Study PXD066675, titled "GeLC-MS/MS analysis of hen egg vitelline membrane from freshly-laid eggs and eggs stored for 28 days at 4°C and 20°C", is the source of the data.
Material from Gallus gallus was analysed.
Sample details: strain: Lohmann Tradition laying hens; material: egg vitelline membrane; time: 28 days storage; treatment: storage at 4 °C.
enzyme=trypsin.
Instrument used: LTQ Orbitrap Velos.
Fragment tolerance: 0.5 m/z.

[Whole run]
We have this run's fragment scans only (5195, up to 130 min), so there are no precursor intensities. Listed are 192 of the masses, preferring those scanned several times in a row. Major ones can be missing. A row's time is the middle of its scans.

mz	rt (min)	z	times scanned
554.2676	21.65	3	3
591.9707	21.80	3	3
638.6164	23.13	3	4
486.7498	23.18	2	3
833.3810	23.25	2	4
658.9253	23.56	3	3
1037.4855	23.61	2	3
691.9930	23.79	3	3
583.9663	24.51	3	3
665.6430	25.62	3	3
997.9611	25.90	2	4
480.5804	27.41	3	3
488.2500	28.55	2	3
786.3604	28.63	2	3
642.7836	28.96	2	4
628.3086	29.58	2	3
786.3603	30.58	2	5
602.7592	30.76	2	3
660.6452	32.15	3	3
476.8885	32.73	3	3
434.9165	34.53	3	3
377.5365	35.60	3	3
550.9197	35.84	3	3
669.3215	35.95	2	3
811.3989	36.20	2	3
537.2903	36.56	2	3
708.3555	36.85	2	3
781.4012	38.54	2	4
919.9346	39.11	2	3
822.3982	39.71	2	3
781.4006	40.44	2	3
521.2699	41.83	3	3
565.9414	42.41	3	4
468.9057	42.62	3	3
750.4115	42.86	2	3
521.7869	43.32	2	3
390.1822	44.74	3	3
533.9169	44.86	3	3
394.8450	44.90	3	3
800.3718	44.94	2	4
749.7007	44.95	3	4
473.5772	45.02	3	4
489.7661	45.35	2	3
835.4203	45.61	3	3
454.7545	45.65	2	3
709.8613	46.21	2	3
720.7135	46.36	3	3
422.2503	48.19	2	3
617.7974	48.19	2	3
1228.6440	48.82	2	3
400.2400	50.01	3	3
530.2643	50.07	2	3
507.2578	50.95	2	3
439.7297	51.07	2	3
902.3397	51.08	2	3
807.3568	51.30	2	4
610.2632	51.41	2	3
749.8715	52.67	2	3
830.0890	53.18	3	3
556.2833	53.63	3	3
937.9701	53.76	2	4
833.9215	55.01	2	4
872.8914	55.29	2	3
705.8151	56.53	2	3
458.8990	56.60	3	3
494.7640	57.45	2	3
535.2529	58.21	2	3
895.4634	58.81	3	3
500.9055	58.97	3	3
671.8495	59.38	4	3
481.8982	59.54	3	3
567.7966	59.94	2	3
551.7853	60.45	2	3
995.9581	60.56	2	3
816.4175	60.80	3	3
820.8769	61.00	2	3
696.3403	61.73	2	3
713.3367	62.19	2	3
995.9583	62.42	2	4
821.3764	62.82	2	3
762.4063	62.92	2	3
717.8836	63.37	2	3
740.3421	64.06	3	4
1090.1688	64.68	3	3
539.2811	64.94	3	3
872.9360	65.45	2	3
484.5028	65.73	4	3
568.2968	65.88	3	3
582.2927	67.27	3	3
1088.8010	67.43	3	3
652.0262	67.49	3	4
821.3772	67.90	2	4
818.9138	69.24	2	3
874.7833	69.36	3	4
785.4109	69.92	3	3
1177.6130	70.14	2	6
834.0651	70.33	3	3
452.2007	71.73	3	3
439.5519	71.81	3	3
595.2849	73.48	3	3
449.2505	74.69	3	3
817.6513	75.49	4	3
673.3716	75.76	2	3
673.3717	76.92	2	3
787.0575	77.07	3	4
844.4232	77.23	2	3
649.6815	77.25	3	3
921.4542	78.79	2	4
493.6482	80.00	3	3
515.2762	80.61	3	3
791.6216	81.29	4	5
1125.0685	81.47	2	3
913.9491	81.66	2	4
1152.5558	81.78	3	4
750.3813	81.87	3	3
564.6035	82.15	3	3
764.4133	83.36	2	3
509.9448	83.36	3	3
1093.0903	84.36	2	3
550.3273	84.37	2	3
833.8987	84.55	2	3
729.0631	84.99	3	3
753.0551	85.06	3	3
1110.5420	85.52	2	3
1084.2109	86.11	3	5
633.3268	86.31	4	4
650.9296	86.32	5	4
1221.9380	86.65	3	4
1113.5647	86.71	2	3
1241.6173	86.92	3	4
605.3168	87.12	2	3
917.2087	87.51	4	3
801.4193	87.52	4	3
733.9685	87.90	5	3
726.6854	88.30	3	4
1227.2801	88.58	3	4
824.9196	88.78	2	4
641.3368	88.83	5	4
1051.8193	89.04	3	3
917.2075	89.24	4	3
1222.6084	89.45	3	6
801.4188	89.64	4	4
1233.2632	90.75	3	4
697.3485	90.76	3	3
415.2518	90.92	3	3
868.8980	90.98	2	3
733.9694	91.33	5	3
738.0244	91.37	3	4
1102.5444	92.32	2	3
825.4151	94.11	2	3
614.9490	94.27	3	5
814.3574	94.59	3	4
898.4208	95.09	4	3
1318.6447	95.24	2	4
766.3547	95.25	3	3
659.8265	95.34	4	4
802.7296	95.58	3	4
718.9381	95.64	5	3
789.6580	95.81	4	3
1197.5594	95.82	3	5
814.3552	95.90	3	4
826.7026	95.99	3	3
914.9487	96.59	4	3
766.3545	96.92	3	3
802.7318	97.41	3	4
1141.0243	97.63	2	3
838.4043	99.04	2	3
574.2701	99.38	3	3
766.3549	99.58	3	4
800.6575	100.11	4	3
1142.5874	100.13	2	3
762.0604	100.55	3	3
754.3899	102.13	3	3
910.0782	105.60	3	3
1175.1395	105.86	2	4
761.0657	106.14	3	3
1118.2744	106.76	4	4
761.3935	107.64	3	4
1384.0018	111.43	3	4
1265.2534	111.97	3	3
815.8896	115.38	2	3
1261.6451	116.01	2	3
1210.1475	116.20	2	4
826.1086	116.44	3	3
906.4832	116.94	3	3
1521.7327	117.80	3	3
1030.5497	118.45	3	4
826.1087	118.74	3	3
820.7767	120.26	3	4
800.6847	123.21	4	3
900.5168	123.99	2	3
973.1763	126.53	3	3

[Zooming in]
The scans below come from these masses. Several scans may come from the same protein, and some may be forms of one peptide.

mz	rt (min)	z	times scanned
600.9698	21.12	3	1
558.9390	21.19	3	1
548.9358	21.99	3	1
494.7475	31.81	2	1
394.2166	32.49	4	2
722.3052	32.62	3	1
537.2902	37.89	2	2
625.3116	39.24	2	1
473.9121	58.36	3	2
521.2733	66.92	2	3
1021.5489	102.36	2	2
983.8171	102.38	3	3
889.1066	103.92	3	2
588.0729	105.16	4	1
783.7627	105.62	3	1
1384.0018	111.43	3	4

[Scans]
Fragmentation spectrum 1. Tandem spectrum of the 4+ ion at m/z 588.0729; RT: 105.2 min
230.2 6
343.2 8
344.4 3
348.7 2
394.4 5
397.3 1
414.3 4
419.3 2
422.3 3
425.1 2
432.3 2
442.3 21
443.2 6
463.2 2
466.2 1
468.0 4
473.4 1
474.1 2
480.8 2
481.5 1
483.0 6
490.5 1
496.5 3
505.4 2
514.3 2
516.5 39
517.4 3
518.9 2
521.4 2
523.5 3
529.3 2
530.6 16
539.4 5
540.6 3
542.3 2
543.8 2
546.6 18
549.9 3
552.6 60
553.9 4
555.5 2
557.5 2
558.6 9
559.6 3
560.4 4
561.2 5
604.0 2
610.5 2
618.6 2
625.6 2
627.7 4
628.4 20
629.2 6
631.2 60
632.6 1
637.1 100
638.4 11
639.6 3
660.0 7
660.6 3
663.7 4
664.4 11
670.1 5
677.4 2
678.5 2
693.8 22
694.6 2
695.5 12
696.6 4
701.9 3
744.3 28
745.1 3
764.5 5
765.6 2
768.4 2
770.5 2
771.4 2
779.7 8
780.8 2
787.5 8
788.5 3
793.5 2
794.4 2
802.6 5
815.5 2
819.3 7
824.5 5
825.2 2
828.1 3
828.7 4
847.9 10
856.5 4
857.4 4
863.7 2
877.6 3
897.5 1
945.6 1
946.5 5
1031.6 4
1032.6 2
Assignment: TQLVPVGPATLQLPFPSHYQR - 99%
Source protein: Zona pellucida glycoprotein 1 (ZP1, A0A8V0Z7G6)
Marked peaks:
230.2  b2
343.2  b3
442.3  b4
443.2  b4 13C
516.5  y8^2
530.6  b11-H2O^2
546.6  y14-H2O^3 or y14-NH3^3
552.6  y14^3
637.1  y10^2
693.8  y11^2
695.5  b7
696.6  b7 13C
744.3  y12^2 or y20-H2O^3
787.5  y6
788.5  y6 13C
828.1  y14^2
847.9  y15-NH3^2 or y15-H2O^2
856.5  y15^2
1031.6  y8
1032.6  y8 13C

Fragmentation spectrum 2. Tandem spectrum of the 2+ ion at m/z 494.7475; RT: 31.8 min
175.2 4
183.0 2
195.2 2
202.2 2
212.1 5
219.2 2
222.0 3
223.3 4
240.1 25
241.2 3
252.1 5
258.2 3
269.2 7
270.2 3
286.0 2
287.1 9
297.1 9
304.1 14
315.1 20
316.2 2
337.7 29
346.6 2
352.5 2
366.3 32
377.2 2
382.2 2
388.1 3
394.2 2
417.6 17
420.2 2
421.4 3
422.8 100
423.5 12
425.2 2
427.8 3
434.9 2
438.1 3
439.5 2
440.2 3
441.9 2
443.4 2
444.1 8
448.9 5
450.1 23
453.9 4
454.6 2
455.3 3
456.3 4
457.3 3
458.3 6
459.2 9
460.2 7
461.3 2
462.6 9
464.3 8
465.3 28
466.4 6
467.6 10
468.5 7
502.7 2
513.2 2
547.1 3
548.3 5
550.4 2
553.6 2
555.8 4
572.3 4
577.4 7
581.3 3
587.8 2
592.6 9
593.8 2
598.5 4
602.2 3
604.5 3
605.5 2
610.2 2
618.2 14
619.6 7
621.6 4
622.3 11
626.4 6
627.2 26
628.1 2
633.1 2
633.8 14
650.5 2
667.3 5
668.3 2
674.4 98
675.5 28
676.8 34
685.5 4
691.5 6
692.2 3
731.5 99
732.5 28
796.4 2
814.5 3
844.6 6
Assignment: GSLGPC[+57.0215]LER - 99%
Source protein: WAP four-disulfide core domain 2 (WFDC2, A0A8V0YTD7)
Marked peaks:
175.2  y1
240.1  b3-H2O
258.2  b3
287.1  y2-NH3 or a4
304.1  y2
315.1  b4
337.7  y5^2
366.3  y6^2
394.2  b5-H2O
417.6  y3
422.8  y7^2
572.3  b6
577.4  y4
667.3  b7-H2O
668.3  b7-H2O 13C
674.4  y5
675.5  y5 13C
685.5  b7
731.5  y6
732.5  y6 13C
796.4  b8-H2O
814.5  b8

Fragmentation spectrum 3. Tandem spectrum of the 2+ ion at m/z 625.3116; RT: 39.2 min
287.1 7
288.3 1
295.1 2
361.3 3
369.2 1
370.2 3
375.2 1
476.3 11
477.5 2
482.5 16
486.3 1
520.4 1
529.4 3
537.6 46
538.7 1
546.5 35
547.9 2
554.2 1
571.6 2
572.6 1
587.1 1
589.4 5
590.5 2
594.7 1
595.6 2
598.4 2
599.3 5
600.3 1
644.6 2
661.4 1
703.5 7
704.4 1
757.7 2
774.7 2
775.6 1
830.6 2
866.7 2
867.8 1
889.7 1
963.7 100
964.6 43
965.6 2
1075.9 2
Assignment: SAQPYNLDSVR - 99%
Source protein: Zona pellucida glycoprotein 1 (ZP1, A0A8V0Z7G6)
Marked peaks:
287.1  b3
361.3  y3
476.3  y4
477.5  y4 13C
482.5  y8^2
529.4  b5-H2O
537.6  y9-H2O^2
546.5  y9^2
589.4  y5
590.5  y5 13C
703.5  y6
704.4  y6 13C
774.7  b7
775.6  b7 13C
866.7  y7
867.8  y7 13C
963.7  y8
964.6  y8 13C

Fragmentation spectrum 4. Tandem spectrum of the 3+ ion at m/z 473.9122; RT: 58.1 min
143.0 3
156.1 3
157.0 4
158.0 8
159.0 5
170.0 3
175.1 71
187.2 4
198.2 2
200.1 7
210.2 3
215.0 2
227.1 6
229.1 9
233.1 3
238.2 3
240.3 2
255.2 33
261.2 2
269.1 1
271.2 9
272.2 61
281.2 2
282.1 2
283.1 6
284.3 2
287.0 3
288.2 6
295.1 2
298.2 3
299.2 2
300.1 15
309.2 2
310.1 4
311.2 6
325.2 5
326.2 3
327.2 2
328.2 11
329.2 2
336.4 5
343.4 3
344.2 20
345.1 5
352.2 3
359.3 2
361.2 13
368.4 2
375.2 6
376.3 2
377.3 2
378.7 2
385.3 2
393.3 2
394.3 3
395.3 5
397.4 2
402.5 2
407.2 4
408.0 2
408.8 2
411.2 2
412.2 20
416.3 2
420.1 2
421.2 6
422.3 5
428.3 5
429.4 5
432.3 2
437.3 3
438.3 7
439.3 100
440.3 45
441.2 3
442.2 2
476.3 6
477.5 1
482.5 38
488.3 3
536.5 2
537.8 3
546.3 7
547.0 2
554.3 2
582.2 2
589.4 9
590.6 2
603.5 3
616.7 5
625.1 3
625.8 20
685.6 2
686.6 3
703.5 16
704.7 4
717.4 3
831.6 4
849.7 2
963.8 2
Against scan 3, the neutral mass is about 170.11 Da heavier. Shared peaks include scan 3's y3, y4, y5, y6, y8^2 and y9^2.
Assignment: GLSAQPYNLDSVR - 99%
Source protein: Zona pellucida glycoprotein 1 (ZP1, A0A8V0Z7G6)
Marked peaks:
175.1  y1
344.2  y3-NH3
361.2  y3
439.3  b5-H2O
476.3  y4
477.5  y4 13C
482.5  y8^2
546.3  y9^2
589.4  y5
590.6  y5 13C
625.8  y11^2
703.5  y6
717.4  b7

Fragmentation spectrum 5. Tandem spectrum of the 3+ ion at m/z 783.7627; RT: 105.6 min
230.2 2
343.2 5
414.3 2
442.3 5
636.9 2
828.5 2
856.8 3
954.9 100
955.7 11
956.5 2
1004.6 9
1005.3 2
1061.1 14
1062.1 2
Same neutral mass as scan 1, at another charge and at about the same time. Recurring here: scan 1's b2, b3, b4 and y15^2.
Assignment: TQLVPVGPATLQLPFPSHYQR - 90%
Source protein: Zona pellucida glycoprotein 1 (ZP1, A0A8V0Z7G6)
Marked peaks:
230.2  b2
343.2  b3
442.3  b4
856.8  y15^2
954.9  y17^2

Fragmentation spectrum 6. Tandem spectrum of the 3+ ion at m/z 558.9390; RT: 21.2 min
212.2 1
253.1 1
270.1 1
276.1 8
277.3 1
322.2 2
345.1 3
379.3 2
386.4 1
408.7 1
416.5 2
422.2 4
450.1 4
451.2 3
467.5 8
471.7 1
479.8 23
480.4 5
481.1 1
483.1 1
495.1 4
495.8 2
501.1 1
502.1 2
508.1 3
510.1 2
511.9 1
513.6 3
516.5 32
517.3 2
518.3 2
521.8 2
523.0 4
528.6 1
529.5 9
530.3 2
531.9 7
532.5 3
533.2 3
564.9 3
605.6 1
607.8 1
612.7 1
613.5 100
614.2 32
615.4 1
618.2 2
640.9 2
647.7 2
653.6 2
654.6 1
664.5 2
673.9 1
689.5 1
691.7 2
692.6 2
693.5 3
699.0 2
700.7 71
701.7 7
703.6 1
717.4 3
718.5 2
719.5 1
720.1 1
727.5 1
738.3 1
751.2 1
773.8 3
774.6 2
Assignment: AGM[+15.9949]C[+71.0371]PAVGSSPTRPTR - 75% / other - 25%
Source protein: WAP four-disulfide core domain 2 (WFDC2, A0A8V0YTD7), if the peptide is right
Marked peaks:
450.1  b4
479.8  y9^2
516.5  y14^3
529.5  y10^2 or y4
613.5  y12^2
700.7  y13^2 or b14^2
717.4  b7
773.8  y14^2

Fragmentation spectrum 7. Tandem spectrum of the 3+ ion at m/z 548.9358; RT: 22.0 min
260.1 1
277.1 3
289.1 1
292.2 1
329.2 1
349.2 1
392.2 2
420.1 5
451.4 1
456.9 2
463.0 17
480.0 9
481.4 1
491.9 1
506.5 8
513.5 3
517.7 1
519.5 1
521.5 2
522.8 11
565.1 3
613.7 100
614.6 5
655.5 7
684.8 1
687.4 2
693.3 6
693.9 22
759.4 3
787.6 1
Assignment: AGMC[+57.0215]PAVGSSPTRPTR - 90%
Source protein: WAP four-disulfide core domain 2 (WFDC2, A0A8V0YTD7)
Marked peaks:
392.2  a4
420.1  b4
463.0  y13^3
480.0  y9^2
506.5  y14^3
565.1  y11^2
613.7  y12^2
693.3  y13^2

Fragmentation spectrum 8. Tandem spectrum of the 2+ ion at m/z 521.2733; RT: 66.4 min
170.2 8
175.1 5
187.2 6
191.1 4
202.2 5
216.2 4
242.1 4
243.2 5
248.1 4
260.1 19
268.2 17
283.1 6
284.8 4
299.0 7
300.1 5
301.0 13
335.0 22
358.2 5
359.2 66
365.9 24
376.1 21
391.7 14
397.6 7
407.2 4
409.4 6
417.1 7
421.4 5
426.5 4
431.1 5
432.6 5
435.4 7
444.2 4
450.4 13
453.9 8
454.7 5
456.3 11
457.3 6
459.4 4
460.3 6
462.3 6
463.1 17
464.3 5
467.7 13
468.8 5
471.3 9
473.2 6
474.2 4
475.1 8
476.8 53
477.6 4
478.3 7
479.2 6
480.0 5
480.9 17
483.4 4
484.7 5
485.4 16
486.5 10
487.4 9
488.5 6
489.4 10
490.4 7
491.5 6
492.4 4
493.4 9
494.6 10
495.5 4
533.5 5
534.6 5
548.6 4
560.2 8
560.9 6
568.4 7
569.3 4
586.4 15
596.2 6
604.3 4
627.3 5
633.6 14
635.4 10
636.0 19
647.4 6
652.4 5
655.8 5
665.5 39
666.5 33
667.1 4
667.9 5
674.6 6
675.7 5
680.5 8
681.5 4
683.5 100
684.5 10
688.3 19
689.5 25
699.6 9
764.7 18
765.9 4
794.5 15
Assignment: VC[+57.0215]VPPLQGTA - 99%
Source protein: WAP four-disulfide core domain 2 (WFDC2, A0A8V0YTD7)
Marked peaks:
191.1  y2
242.1  b2-H2O
248.1  y3
260.1  b2
359.2  b3
376.1  y4
456.3  b4
471.3  y5-H2O
489.4  y5
568.4  y6-H2O
586.4  y6
683.5  y7
684.5  y7 13C
794.5  b7

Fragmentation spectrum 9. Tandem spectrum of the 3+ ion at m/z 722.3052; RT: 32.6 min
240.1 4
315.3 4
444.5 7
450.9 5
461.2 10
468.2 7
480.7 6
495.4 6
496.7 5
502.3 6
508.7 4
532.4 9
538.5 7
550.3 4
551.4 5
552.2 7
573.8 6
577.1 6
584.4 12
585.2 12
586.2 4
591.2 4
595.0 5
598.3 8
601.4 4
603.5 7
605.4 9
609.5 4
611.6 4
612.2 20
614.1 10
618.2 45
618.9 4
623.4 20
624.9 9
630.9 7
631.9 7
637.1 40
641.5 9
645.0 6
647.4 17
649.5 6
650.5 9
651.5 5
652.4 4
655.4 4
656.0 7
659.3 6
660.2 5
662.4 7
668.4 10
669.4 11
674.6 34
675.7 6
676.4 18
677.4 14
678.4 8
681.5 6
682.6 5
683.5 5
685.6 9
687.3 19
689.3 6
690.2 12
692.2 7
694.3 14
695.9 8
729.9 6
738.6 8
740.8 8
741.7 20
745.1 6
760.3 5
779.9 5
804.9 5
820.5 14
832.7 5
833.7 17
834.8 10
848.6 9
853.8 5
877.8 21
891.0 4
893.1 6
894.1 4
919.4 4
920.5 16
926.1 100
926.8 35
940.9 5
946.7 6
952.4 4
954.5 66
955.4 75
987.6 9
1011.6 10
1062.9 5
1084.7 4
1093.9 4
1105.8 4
Compared with scan 2, the neutral mass is about 1176.41 Da heavier. The peaks in common include that scan's b4 and b7. Shifted by that mass, divided by the ion's charge: scan 2's y5^2 to 926.1 (y16^2 here), y6^2 to 954.5 (y17^2 here).
Assignment: GSLGPC[+57.0215]LERC[+57.0215]DSDADC[+57.0215]PGAK - 99%
Source protein: WAP four-disulfide core domain 2 (WFDC2, A0A8V0YTD7)
Marked peaks:
315.3  b4
532.4  y5
598.3  y11^2
623.4  b11^2
637.1  y17^3
647.4  y6
674.6  y18^3
676.4  y12^2
685.6  b7
877.8  y15^2
920.5  y9
926.1  y16^2
954.5  y17^2

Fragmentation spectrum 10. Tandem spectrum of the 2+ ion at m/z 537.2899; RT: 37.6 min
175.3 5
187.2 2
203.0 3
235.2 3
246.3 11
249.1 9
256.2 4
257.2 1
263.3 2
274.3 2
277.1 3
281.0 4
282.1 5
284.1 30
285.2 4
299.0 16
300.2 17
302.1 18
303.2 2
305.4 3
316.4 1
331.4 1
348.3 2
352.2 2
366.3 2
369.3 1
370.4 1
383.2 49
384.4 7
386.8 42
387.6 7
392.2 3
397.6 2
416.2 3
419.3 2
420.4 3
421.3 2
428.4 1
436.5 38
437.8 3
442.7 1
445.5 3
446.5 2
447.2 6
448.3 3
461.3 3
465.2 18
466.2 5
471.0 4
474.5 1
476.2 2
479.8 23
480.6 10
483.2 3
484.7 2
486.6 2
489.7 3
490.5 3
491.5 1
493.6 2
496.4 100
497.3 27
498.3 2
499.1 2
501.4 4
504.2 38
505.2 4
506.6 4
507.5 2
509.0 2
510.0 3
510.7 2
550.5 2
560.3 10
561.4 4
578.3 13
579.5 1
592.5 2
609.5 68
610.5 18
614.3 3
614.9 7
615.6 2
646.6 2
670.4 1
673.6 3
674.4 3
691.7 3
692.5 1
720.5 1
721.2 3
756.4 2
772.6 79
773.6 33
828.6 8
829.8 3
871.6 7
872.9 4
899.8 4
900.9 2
Assignment: DSVYILHAR - 99%
Source protein: Zona pellucida glycoprotein 1 (ZP1, A0A8V0Z7G6)
Marked peaks:
246.3  y2
249.1  y4^2
274.3  a3
284.1  b3-H2O
302.1  b3
383.2  y3
384.4  y3 13C
386.8  y6^2
436.5  y7^2
447.2  b4-H2O
465.2  b4
466.2  b4 13C
479.8  y8^2
496.4  y4
497.3  y4 13C
560.3  b5-H2O
561.4  b5-H2O 13C
578.3  b5
609.5  y5
610.5  y5 13C
772.6  y6
773.6  y6 13C
828.6  b7
871.6  y7

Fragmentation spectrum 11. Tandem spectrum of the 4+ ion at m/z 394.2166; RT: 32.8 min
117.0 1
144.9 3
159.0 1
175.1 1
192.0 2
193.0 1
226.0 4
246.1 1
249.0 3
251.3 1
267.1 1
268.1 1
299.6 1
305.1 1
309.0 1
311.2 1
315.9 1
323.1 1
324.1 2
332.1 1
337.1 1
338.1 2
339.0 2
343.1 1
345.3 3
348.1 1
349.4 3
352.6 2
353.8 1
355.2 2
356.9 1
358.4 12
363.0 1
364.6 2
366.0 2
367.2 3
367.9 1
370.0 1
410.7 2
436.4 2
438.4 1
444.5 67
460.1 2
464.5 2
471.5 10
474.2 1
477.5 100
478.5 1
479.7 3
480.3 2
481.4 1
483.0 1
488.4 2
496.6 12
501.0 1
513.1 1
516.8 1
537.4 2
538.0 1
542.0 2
Relative to scan 10, this peptide measures about 500.27 Da heavier. The peaks in common include scan 10's y4, y4^2, y7^2 and y8^2.
Assignment: GSVTRDSVYILHAR - 99%
Source protein: Zona pellucida glycoprotein 1 (ZP1, A0A8V0Z7G6)
Marked peaks:
249.0  y4^2
345.3  b4
436.4  y7^2
444.5  y11^3
477.5  y12^3
479.7  y8^2
496.6  y4

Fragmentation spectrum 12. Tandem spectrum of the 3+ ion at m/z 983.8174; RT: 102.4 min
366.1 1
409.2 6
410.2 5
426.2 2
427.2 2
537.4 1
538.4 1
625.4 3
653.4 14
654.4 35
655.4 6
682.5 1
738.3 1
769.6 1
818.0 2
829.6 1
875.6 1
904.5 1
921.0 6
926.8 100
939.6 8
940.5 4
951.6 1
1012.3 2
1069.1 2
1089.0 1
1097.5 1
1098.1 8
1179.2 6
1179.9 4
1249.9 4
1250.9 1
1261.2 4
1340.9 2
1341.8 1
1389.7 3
Assignment: ATPC[+57.0215]YYGNTATVQC[+57.0215]LPEGHFVLVVPR - 90%
Source protein: Zona pellucida glycoprotein 1 (ZP1, A0A8V0Z7G6)
Marked peaks:
625.4  y11^2
1179.2  y21^2
1249.9  y11
1250.9  y11 13C

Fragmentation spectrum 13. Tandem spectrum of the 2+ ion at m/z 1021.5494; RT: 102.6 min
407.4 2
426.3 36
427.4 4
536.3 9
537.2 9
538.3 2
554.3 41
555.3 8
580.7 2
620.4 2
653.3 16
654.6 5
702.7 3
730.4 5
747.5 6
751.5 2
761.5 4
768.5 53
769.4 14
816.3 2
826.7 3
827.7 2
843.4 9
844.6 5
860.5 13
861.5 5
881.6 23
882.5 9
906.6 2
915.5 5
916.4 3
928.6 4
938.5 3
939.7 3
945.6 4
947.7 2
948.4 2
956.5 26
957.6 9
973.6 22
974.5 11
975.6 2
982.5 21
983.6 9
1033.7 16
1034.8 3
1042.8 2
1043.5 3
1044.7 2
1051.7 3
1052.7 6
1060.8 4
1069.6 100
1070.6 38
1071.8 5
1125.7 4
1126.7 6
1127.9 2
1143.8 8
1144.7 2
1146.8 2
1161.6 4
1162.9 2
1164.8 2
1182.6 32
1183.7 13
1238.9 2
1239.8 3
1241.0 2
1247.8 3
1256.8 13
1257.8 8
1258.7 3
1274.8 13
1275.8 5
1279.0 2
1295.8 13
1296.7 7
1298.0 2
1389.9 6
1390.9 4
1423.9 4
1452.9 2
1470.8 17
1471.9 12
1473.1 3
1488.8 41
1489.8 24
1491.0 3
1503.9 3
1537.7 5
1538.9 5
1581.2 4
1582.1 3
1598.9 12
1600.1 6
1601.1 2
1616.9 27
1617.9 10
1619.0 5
Assignment: LVYENQLISTIDVQPGPR - 99%
Source protein: Zona pellucida glycoprotein 1 (ZP1, A0A8V0Z7G6)
Marked peaks:
426.3  y4
427.4  y4 13C
536.3  y5-H2O
554.3  y5
555.3  y5 13C
653.3  y6
730.4  b6-NH3
747.5  b6
768.5  y7
769.4  y7 13C
843.4  b7-NH3
844.6  b7-NH3 13C
860.5  b7
861.5  b7 13C
881.6  y8
882.5  y8 13C
915.5  y16^2
945.6  a8
956.5  b8-NH3
957.6  b8-NH3 13C
973.6  b8
974.5  b8 13C
982.5  y9
983.6  y9 13C
1043.5  b9-NH3
1044.7  b9-NH3 13C
1069.6  y10
1070.6  y10 13C
1161.6  b10
1182.6  y11
1183.7  y11 13C
1256.8  b11-H2O
1257.8  b11-H2O 13C
1274.8  b11
1275.8  b11 13C
1295.8  y12
1296.7  y12 13C
1389.9  b12
1390.9  b12 13C
1423.9  y13
1470.8  b13-H2O
1471.9  b13-H2O 13C
1488.8  b13
1489.8  b13 13C
1598.9  b14-H2O
1600.1  b14-H2O 13C
1616.9  b14
1617.9  b14 13C

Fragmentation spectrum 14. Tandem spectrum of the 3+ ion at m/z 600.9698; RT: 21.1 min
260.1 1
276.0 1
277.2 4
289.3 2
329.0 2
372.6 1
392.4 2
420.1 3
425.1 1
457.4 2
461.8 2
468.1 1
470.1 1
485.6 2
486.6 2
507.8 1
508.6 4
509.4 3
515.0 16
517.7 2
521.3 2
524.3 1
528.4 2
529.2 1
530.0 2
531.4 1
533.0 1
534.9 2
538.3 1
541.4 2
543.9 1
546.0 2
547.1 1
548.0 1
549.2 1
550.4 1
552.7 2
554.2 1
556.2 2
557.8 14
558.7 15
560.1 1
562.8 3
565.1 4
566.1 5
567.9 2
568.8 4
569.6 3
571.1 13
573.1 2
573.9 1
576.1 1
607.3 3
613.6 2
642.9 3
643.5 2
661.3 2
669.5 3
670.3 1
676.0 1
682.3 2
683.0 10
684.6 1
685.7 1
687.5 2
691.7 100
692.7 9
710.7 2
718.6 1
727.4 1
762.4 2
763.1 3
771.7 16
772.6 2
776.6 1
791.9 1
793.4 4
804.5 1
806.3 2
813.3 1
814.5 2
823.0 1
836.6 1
Relative to scan 7, this peptide measures about 156.10 Da heavier. Recurring here: that scan's b4. Moved by the same mass, divided by the ion's charge: scan 7's y9^2 to 557.8 (y10^2 here), y11^2 to 642.9 (y12^2 here), y12^2 to 691.7 (y13^2 here), y13^2 to 771.7 (y14^2 here), y13^3 to 515.0 (y14^3 here).
Assignment: AGMC[+57.0215]PAVGSSPTRPTRR - 99%
Source protein: WAP four-disulfide core domain 2 (WFDC2, A0A8V0YTD7)
Marked peaks:
420.1  b4
515.0  y14^3
557.8  y10^2
558.7  b12^2 or y15^3
642.9  y12^2
687.5  b7
691.7  y13^2
771.7  y14^2

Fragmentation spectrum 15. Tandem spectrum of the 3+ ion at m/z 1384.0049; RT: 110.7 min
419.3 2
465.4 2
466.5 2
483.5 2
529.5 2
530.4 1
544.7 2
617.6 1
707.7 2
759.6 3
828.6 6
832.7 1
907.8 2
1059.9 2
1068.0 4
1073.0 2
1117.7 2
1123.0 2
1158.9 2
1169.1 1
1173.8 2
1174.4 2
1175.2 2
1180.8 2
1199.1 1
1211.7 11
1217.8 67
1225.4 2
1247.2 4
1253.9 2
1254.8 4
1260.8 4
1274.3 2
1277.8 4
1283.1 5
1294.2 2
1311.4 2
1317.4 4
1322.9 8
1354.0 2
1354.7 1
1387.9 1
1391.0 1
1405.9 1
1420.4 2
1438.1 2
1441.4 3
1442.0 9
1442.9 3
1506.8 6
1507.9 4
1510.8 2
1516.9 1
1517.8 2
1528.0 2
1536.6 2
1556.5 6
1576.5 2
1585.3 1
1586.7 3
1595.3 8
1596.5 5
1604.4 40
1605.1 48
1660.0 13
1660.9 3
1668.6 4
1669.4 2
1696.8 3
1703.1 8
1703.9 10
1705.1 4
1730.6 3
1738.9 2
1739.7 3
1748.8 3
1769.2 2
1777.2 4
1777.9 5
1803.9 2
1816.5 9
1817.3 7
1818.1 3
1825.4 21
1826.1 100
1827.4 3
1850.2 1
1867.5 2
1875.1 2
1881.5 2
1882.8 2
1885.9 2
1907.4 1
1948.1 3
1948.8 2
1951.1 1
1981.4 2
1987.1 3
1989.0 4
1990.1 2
Assignment: LASTQPGC[+57.0215]QPTQTTDAFVLFHFPVTQC[+57.0215]GTTVQVIEDR - 99%
Source protein: Zona pellucida glycoprotein 1 (ZP1, A0A8V0Z7G6)
Marked peaks:
1173.8  y20^2
1211.7  y32-H2O^3 or y32-NH3^3
1247.2  y21^2
1277.8  y11
1322.9  b24^2 or y35^3
1441.4  y25^2
1506.8  y13
1507.9  y13 13C
1586.7  b15
1595.3  y28-H2O^2
1604.4  y28^2
1668.6  y29^2
1777.2  y31^2
1816.5  y32-H2O^2
1825.4  y32^2
1987.1  y17

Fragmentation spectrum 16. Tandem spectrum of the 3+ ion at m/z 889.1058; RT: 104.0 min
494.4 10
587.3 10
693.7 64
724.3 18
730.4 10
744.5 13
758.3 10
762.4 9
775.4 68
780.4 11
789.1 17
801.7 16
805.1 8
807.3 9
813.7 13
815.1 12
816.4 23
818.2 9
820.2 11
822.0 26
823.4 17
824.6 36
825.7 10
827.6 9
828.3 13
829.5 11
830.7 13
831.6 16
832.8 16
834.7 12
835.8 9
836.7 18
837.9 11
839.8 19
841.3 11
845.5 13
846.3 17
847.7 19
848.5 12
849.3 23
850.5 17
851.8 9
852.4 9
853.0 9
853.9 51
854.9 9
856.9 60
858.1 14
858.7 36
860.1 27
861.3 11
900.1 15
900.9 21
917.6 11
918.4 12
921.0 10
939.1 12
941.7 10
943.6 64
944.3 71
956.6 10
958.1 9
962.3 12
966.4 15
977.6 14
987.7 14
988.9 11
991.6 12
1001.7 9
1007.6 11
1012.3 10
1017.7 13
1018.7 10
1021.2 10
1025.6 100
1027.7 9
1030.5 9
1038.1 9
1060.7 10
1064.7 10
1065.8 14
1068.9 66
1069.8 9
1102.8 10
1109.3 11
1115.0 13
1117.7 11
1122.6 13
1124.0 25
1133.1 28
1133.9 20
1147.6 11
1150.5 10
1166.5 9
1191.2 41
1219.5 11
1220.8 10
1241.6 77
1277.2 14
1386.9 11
Assignment: IATDESYSSYYPDADYPLVKVLR - 99%
Source protein: Zona pellucida glycoprotein 1 (ZP1, A0A8V0Z7G6)
Marked peaks:
693.7  y12^2
775.4  y13^2
780.4  b7
824.6  y7
825.7  y7 13C
856.9  y14^2
900.1  y15^2
943.6  y16^2
987.7  y8
988.9  y8 13C
1068.9  y18^2
1102.8  y9
1133.1  y19^2
1241.6  y21^2

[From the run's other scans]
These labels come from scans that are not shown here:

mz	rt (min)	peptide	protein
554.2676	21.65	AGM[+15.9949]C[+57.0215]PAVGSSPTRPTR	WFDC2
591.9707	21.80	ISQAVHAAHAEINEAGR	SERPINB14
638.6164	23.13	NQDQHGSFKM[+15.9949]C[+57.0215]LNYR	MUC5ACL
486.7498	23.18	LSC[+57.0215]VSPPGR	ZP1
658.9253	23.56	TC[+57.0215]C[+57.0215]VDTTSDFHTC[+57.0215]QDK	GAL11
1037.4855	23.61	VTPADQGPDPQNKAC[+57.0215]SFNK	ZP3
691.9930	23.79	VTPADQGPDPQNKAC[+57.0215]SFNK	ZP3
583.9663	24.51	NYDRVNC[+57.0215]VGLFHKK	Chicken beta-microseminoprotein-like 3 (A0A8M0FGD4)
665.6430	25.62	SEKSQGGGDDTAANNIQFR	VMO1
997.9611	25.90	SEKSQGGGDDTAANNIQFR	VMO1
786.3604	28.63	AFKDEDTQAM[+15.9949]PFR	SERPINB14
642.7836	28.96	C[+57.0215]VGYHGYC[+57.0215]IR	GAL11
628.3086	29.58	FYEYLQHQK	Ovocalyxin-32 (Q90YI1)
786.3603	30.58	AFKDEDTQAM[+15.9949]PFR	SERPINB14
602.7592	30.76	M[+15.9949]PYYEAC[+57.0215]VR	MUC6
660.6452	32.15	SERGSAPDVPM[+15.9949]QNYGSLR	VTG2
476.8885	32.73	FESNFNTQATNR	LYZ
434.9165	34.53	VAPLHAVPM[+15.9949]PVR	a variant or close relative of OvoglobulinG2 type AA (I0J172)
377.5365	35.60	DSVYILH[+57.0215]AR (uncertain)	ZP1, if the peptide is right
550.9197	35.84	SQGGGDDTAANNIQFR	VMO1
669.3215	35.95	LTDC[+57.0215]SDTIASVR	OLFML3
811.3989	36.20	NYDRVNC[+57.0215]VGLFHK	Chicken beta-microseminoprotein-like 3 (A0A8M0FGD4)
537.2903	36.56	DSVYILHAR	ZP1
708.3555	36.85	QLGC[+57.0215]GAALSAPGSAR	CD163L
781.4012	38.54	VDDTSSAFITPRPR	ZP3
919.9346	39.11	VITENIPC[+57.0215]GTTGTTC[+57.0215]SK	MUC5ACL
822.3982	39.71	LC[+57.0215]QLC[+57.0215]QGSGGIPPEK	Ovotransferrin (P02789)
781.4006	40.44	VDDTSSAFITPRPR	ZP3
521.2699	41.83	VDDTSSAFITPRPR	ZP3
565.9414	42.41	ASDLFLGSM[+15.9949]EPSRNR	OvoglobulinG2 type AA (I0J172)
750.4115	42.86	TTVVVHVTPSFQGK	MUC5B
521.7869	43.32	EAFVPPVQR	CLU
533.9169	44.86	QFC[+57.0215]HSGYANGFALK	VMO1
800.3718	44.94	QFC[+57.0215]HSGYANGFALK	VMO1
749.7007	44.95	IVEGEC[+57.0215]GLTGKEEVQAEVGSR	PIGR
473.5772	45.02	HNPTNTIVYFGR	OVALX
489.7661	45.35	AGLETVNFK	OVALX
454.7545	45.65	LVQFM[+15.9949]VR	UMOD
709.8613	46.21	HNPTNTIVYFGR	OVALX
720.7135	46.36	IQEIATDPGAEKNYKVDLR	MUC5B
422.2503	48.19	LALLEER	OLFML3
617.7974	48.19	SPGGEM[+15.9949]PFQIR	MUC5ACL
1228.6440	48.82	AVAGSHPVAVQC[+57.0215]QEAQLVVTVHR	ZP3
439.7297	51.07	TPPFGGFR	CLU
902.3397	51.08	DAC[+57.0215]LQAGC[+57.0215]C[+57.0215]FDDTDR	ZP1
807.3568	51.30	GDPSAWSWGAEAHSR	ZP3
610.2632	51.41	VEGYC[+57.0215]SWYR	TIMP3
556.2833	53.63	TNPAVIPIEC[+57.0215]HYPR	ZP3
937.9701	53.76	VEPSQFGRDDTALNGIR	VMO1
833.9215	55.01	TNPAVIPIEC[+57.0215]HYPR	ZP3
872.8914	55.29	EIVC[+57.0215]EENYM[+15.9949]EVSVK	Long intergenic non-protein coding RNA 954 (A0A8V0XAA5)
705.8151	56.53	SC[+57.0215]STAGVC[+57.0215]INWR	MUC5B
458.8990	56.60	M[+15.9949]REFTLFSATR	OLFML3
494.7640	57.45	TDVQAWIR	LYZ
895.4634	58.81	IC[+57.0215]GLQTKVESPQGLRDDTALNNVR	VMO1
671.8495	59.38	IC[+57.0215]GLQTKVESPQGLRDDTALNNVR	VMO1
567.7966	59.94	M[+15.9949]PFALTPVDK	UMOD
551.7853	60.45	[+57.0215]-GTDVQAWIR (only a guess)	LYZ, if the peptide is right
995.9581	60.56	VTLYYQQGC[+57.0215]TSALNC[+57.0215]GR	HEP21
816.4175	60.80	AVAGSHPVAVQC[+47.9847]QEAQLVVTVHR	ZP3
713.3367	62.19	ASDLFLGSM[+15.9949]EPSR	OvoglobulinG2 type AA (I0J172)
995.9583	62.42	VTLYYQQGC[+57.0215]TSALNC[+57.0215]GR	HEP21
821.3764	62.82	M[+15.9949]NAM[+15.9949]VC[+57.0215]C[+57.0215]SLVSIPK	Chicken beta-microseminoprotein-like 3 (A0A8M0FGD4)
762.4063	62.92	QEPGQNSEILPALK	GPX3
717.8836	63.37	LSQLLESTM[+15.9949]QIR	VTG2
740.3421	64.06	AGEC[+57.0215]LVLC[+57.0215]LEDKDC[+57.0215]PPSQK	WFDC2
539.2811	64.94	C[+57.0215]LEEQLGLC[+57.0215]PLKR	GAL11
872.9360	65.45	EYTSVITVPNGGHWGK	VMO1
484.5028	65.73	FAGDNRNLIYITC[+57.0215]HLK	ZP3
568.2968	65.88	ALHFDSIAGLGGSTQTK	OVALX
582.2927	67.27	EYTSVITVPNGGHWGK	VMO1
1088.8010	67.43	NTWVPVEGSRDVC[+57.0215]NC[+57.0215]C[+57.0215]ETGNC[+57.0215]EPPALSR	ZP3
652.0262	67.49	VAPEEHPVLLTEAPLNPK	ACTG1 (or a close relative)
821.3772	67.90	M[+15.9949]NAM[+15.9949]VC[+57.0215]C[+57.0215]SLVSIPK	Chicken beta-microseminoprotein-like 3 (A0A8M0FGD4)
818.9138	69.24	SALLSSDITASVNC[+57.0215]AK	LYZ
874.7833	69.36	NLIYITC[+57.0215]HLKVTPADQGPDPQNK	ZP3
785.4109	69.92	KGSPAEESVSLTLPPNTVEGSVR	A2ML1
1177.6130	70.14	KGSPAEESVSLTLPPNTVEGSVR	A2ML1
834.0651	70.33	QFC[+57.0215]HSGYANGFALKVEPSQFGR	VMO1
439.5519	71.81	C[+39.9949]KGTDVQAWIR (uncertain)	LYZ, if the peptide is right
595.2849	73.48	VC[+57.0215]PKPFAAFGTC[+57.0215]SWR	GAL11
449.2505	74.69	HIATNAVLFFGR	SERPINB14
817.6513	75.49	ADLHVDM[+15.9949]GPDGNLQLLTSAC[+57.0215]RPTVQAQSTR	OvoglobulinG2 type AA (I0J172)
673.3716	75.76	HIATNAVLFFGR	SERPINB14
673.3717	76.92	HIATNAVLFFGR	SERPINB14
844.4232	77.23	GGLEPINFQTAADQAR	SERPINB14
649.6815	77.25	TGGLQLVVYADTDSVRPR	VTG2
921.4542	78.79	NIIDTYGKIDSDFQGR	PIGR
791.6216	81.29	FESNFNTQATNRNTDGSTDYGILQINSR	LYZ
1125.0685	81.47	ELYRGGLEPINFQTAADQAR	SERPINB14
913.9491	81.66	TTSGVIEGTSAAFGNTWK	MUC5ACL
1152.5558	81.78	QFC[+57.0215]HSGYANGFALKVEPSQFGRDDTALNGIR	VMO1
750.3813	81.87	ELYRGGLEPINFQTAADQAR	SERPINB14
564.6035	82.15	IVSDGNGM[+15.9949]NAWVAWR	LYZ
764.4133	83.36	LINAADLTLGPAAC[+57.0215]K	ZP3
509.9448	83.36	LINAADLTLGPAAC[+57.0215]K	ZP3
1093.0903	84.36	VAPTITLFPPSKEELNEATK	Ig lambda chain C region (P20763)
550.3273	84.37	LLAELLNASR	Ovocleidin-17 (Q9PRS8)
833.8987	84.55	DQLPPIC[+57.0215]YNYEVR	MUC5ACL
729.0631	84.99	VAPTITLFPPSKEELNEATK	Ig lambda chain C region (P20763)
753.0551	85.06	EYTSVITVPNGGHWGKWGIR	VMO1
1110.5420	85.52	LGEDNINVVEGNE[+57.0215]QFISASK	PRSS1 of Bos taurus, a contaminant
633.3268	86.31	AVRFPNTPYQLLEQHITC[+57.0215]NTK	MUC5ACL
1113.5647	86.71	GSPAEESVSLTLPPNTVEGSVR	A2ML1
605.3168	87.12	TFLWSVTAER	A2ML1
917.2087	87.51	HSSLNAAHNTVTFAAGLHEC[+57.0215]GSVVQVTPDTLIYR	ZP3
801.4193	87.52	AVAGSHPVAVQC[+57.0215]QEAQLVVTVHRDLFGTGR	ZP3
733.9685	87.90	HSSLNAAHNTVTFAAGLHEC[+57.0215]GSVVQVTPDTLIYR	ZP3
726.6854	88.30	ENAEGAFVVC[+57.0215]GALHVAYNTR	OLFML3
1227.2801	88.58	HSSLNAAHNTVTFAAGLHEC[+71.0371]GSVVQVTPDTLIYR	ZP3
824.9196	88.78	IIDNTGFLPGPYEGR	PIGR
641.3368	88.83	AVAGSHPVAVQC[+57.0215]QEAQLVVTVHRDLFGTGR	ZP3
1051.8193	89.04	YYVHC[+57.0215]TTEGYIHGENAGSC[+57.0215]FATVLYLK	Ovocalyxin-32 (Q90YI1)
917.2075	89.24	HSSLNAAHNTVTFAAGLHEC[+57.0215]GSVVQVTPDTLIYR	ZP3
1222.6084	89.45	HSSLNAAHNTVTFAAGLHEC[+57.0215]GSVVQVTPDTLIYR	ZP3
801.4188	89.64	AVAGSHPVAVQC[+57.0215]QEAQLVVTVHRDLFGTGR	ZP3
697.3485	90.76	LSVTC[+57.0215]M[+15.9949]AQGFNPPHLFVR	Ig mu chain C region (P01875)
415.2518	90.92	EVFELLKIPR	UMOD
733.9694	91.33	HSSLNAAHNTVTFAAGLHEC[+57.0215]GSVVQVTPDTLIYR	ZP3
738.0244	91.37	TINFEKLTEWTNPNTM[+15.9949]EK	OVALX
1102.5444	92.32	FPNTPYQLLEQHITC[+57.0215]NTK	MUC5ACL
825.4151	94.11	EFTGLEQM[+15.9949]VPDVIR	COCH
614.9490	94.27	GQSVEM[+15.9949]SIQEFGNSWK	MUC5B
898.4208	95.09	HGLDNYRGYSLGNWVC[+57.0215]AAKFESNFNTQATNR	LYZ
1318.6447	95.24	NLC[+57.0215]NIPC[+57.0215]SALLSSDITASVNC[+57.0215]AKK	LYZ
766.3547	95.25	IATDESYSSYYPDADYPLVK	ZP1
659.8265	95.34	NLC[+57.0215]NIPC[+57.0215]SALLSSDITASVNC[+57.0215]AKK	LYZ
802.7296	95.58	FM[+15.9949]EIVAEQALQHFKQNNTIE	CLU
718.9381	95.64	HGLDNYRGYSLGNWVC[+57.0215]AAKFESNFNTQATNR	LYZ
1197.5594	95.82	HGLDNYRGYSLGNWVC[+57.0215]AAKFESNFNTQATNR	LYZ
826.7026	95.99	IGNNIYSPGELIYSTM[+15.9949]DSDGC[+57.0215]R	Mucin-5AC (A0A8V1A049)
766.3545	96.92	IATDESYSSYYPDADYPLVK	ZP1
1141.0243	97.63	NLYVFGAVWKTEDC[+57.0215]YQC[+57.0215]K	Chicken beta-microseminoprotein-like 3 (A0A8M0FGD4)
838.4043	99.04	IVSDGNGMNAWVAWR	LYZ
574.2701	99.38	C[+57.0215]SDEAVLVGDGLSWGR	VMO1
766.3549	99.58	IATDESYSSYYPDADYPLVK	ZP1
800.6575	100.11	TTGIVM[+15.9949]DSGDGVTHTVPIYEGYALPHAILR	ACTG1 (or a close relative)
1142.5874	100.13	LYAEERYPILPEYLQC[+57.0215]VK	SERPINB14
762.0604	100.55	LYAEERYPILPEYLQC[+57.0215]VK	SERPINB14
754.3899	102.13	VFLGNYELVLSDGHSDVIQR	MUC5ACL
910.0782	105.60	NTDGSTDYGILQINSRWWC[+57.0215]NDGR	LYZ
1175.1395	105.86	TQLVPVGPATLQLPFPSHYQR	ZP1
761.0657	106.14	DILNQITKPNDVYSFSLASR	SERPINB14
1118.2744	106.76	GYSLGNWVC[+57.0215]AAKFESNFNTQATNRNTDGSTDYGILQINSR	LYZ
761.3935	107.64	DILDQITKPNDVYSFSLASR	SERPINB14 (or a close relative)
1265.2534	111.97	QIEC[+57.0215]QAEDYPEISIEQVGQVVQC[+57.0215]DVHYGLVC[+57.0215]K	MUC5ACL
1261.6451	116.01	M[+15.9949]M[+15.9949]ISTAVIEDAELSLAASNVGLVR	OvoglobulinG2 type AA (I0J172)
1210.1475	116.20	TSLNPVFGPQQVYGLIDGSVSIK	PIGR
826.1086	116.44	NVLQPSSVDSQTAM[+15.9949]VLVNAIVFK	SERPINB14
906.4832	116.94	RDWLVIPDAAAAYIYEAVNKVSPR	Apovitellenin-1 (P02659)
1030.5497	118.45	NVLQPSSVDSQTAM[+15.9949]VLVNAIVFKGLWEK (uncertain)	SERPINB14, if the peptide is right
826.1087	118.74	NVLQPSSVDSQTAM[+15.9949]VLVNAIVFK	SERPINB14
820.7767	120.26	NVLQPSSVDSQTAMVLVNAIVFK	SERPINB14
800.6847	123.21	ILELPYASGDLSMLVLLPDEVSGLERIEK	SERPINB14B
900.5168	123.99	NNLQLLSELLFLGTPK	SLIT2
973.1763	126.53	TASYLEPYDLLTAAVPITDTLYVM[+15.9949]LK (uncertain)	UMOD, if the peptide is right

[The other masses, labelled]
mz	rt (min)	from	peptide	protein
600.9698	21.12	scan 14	AGMC[+57.0215]PAVGSSPTRPTRR	WFDC2
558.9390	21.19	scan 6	AGM[+15.9949]C[+71.0371]PAVGSSPTRPTR (uncertain)	WFDC2, if the peptide is right
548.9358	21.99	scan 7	AGMC[+57.0215]PAVGSSPTRPTR	WFDC2
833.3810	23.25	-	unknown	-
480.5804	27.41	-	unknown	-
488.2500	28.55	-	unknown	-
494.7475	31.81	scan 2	GSLGPC[+57.0215]LER	WFDC2
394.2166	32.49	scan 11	GSVTRDSVYILHAR	ZP1
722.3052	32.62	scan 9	GSLGPC[+57.0215]LERC[+57.0215]DSDADC[+57.0215]PGAK	WFDC2
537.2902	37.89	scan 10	DSVYILHAR	ZP1
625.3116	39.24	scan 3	SAQPYNLDSVR	ZP1
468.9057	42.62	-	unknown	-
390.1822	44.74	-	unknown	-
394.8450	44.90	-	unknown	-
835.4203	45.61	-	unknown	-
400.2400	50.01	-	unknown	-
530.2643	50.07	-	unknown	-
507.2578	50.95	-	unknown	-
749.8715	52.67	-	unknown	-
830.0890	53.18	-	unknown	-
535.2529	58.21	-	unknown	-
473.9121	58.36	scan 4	GLSAQPYNLDSVR	ZP1
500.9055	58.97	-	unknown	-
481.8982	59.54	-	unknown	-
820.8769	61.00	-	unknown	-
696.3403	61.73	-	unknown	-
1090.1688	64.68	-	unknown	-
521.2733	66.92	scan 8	VC[+57.0215]VPPLQGTA	WFDC2
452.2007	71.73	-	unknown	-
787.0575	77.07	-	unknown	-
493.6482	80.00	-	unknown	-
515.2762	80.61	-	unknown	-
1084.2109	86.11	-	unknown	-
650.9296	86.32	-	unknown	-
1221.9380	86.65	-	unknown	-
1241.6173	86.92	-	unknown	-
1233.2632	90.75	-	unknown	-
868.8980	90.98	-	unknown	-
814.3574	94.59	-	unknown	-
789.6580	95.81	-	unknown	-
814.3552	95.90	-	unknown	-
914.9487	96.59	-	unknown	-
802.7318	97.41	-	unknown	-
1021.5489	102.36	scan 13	LVYENQLISTIDVQPGPR	ZP1
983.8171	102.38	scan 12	ATPC[+57.0215]YYGNTATVQC[+57.0215]LPEGHFVLVVPR	ZP1
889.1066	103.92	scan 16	IATDESYSSYYPDADYPLVKVLR	ZP1
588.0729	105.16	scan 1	TQLVPVGPATLQLPFPSHYQR	ZP1
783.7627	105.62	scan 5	TQLVPVGPATLQLPFPSHYQR	ZP1
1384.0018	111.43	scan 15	LASTQPGC[+57.0215]QPTQTTDAFVLFHFPVTQC[+57.0215]GTTVQVIEDR	ZP1
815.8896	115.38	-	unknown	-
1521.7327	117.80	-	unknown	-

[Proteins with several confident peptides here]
- Scans 1, 3, 4, 5, 10, 11, 12, 13, 15 and 16: 9 peptides of Zona pellucida glycoprotein 1 (ZP1, A0A8V0Z7G6). These scans cover residues 679-786, 822-844 and 898-918 of its 1100 residues.
- Scans 2, 7, 8, 9 and 14: 5 peptides of WAP four-disulfide core domain 2 (WFDC2, A0A8V0YTD7). These scans cover residues 59-75, 198-217 and 273-282 of its 282 residues. Scan 6 may belong here too.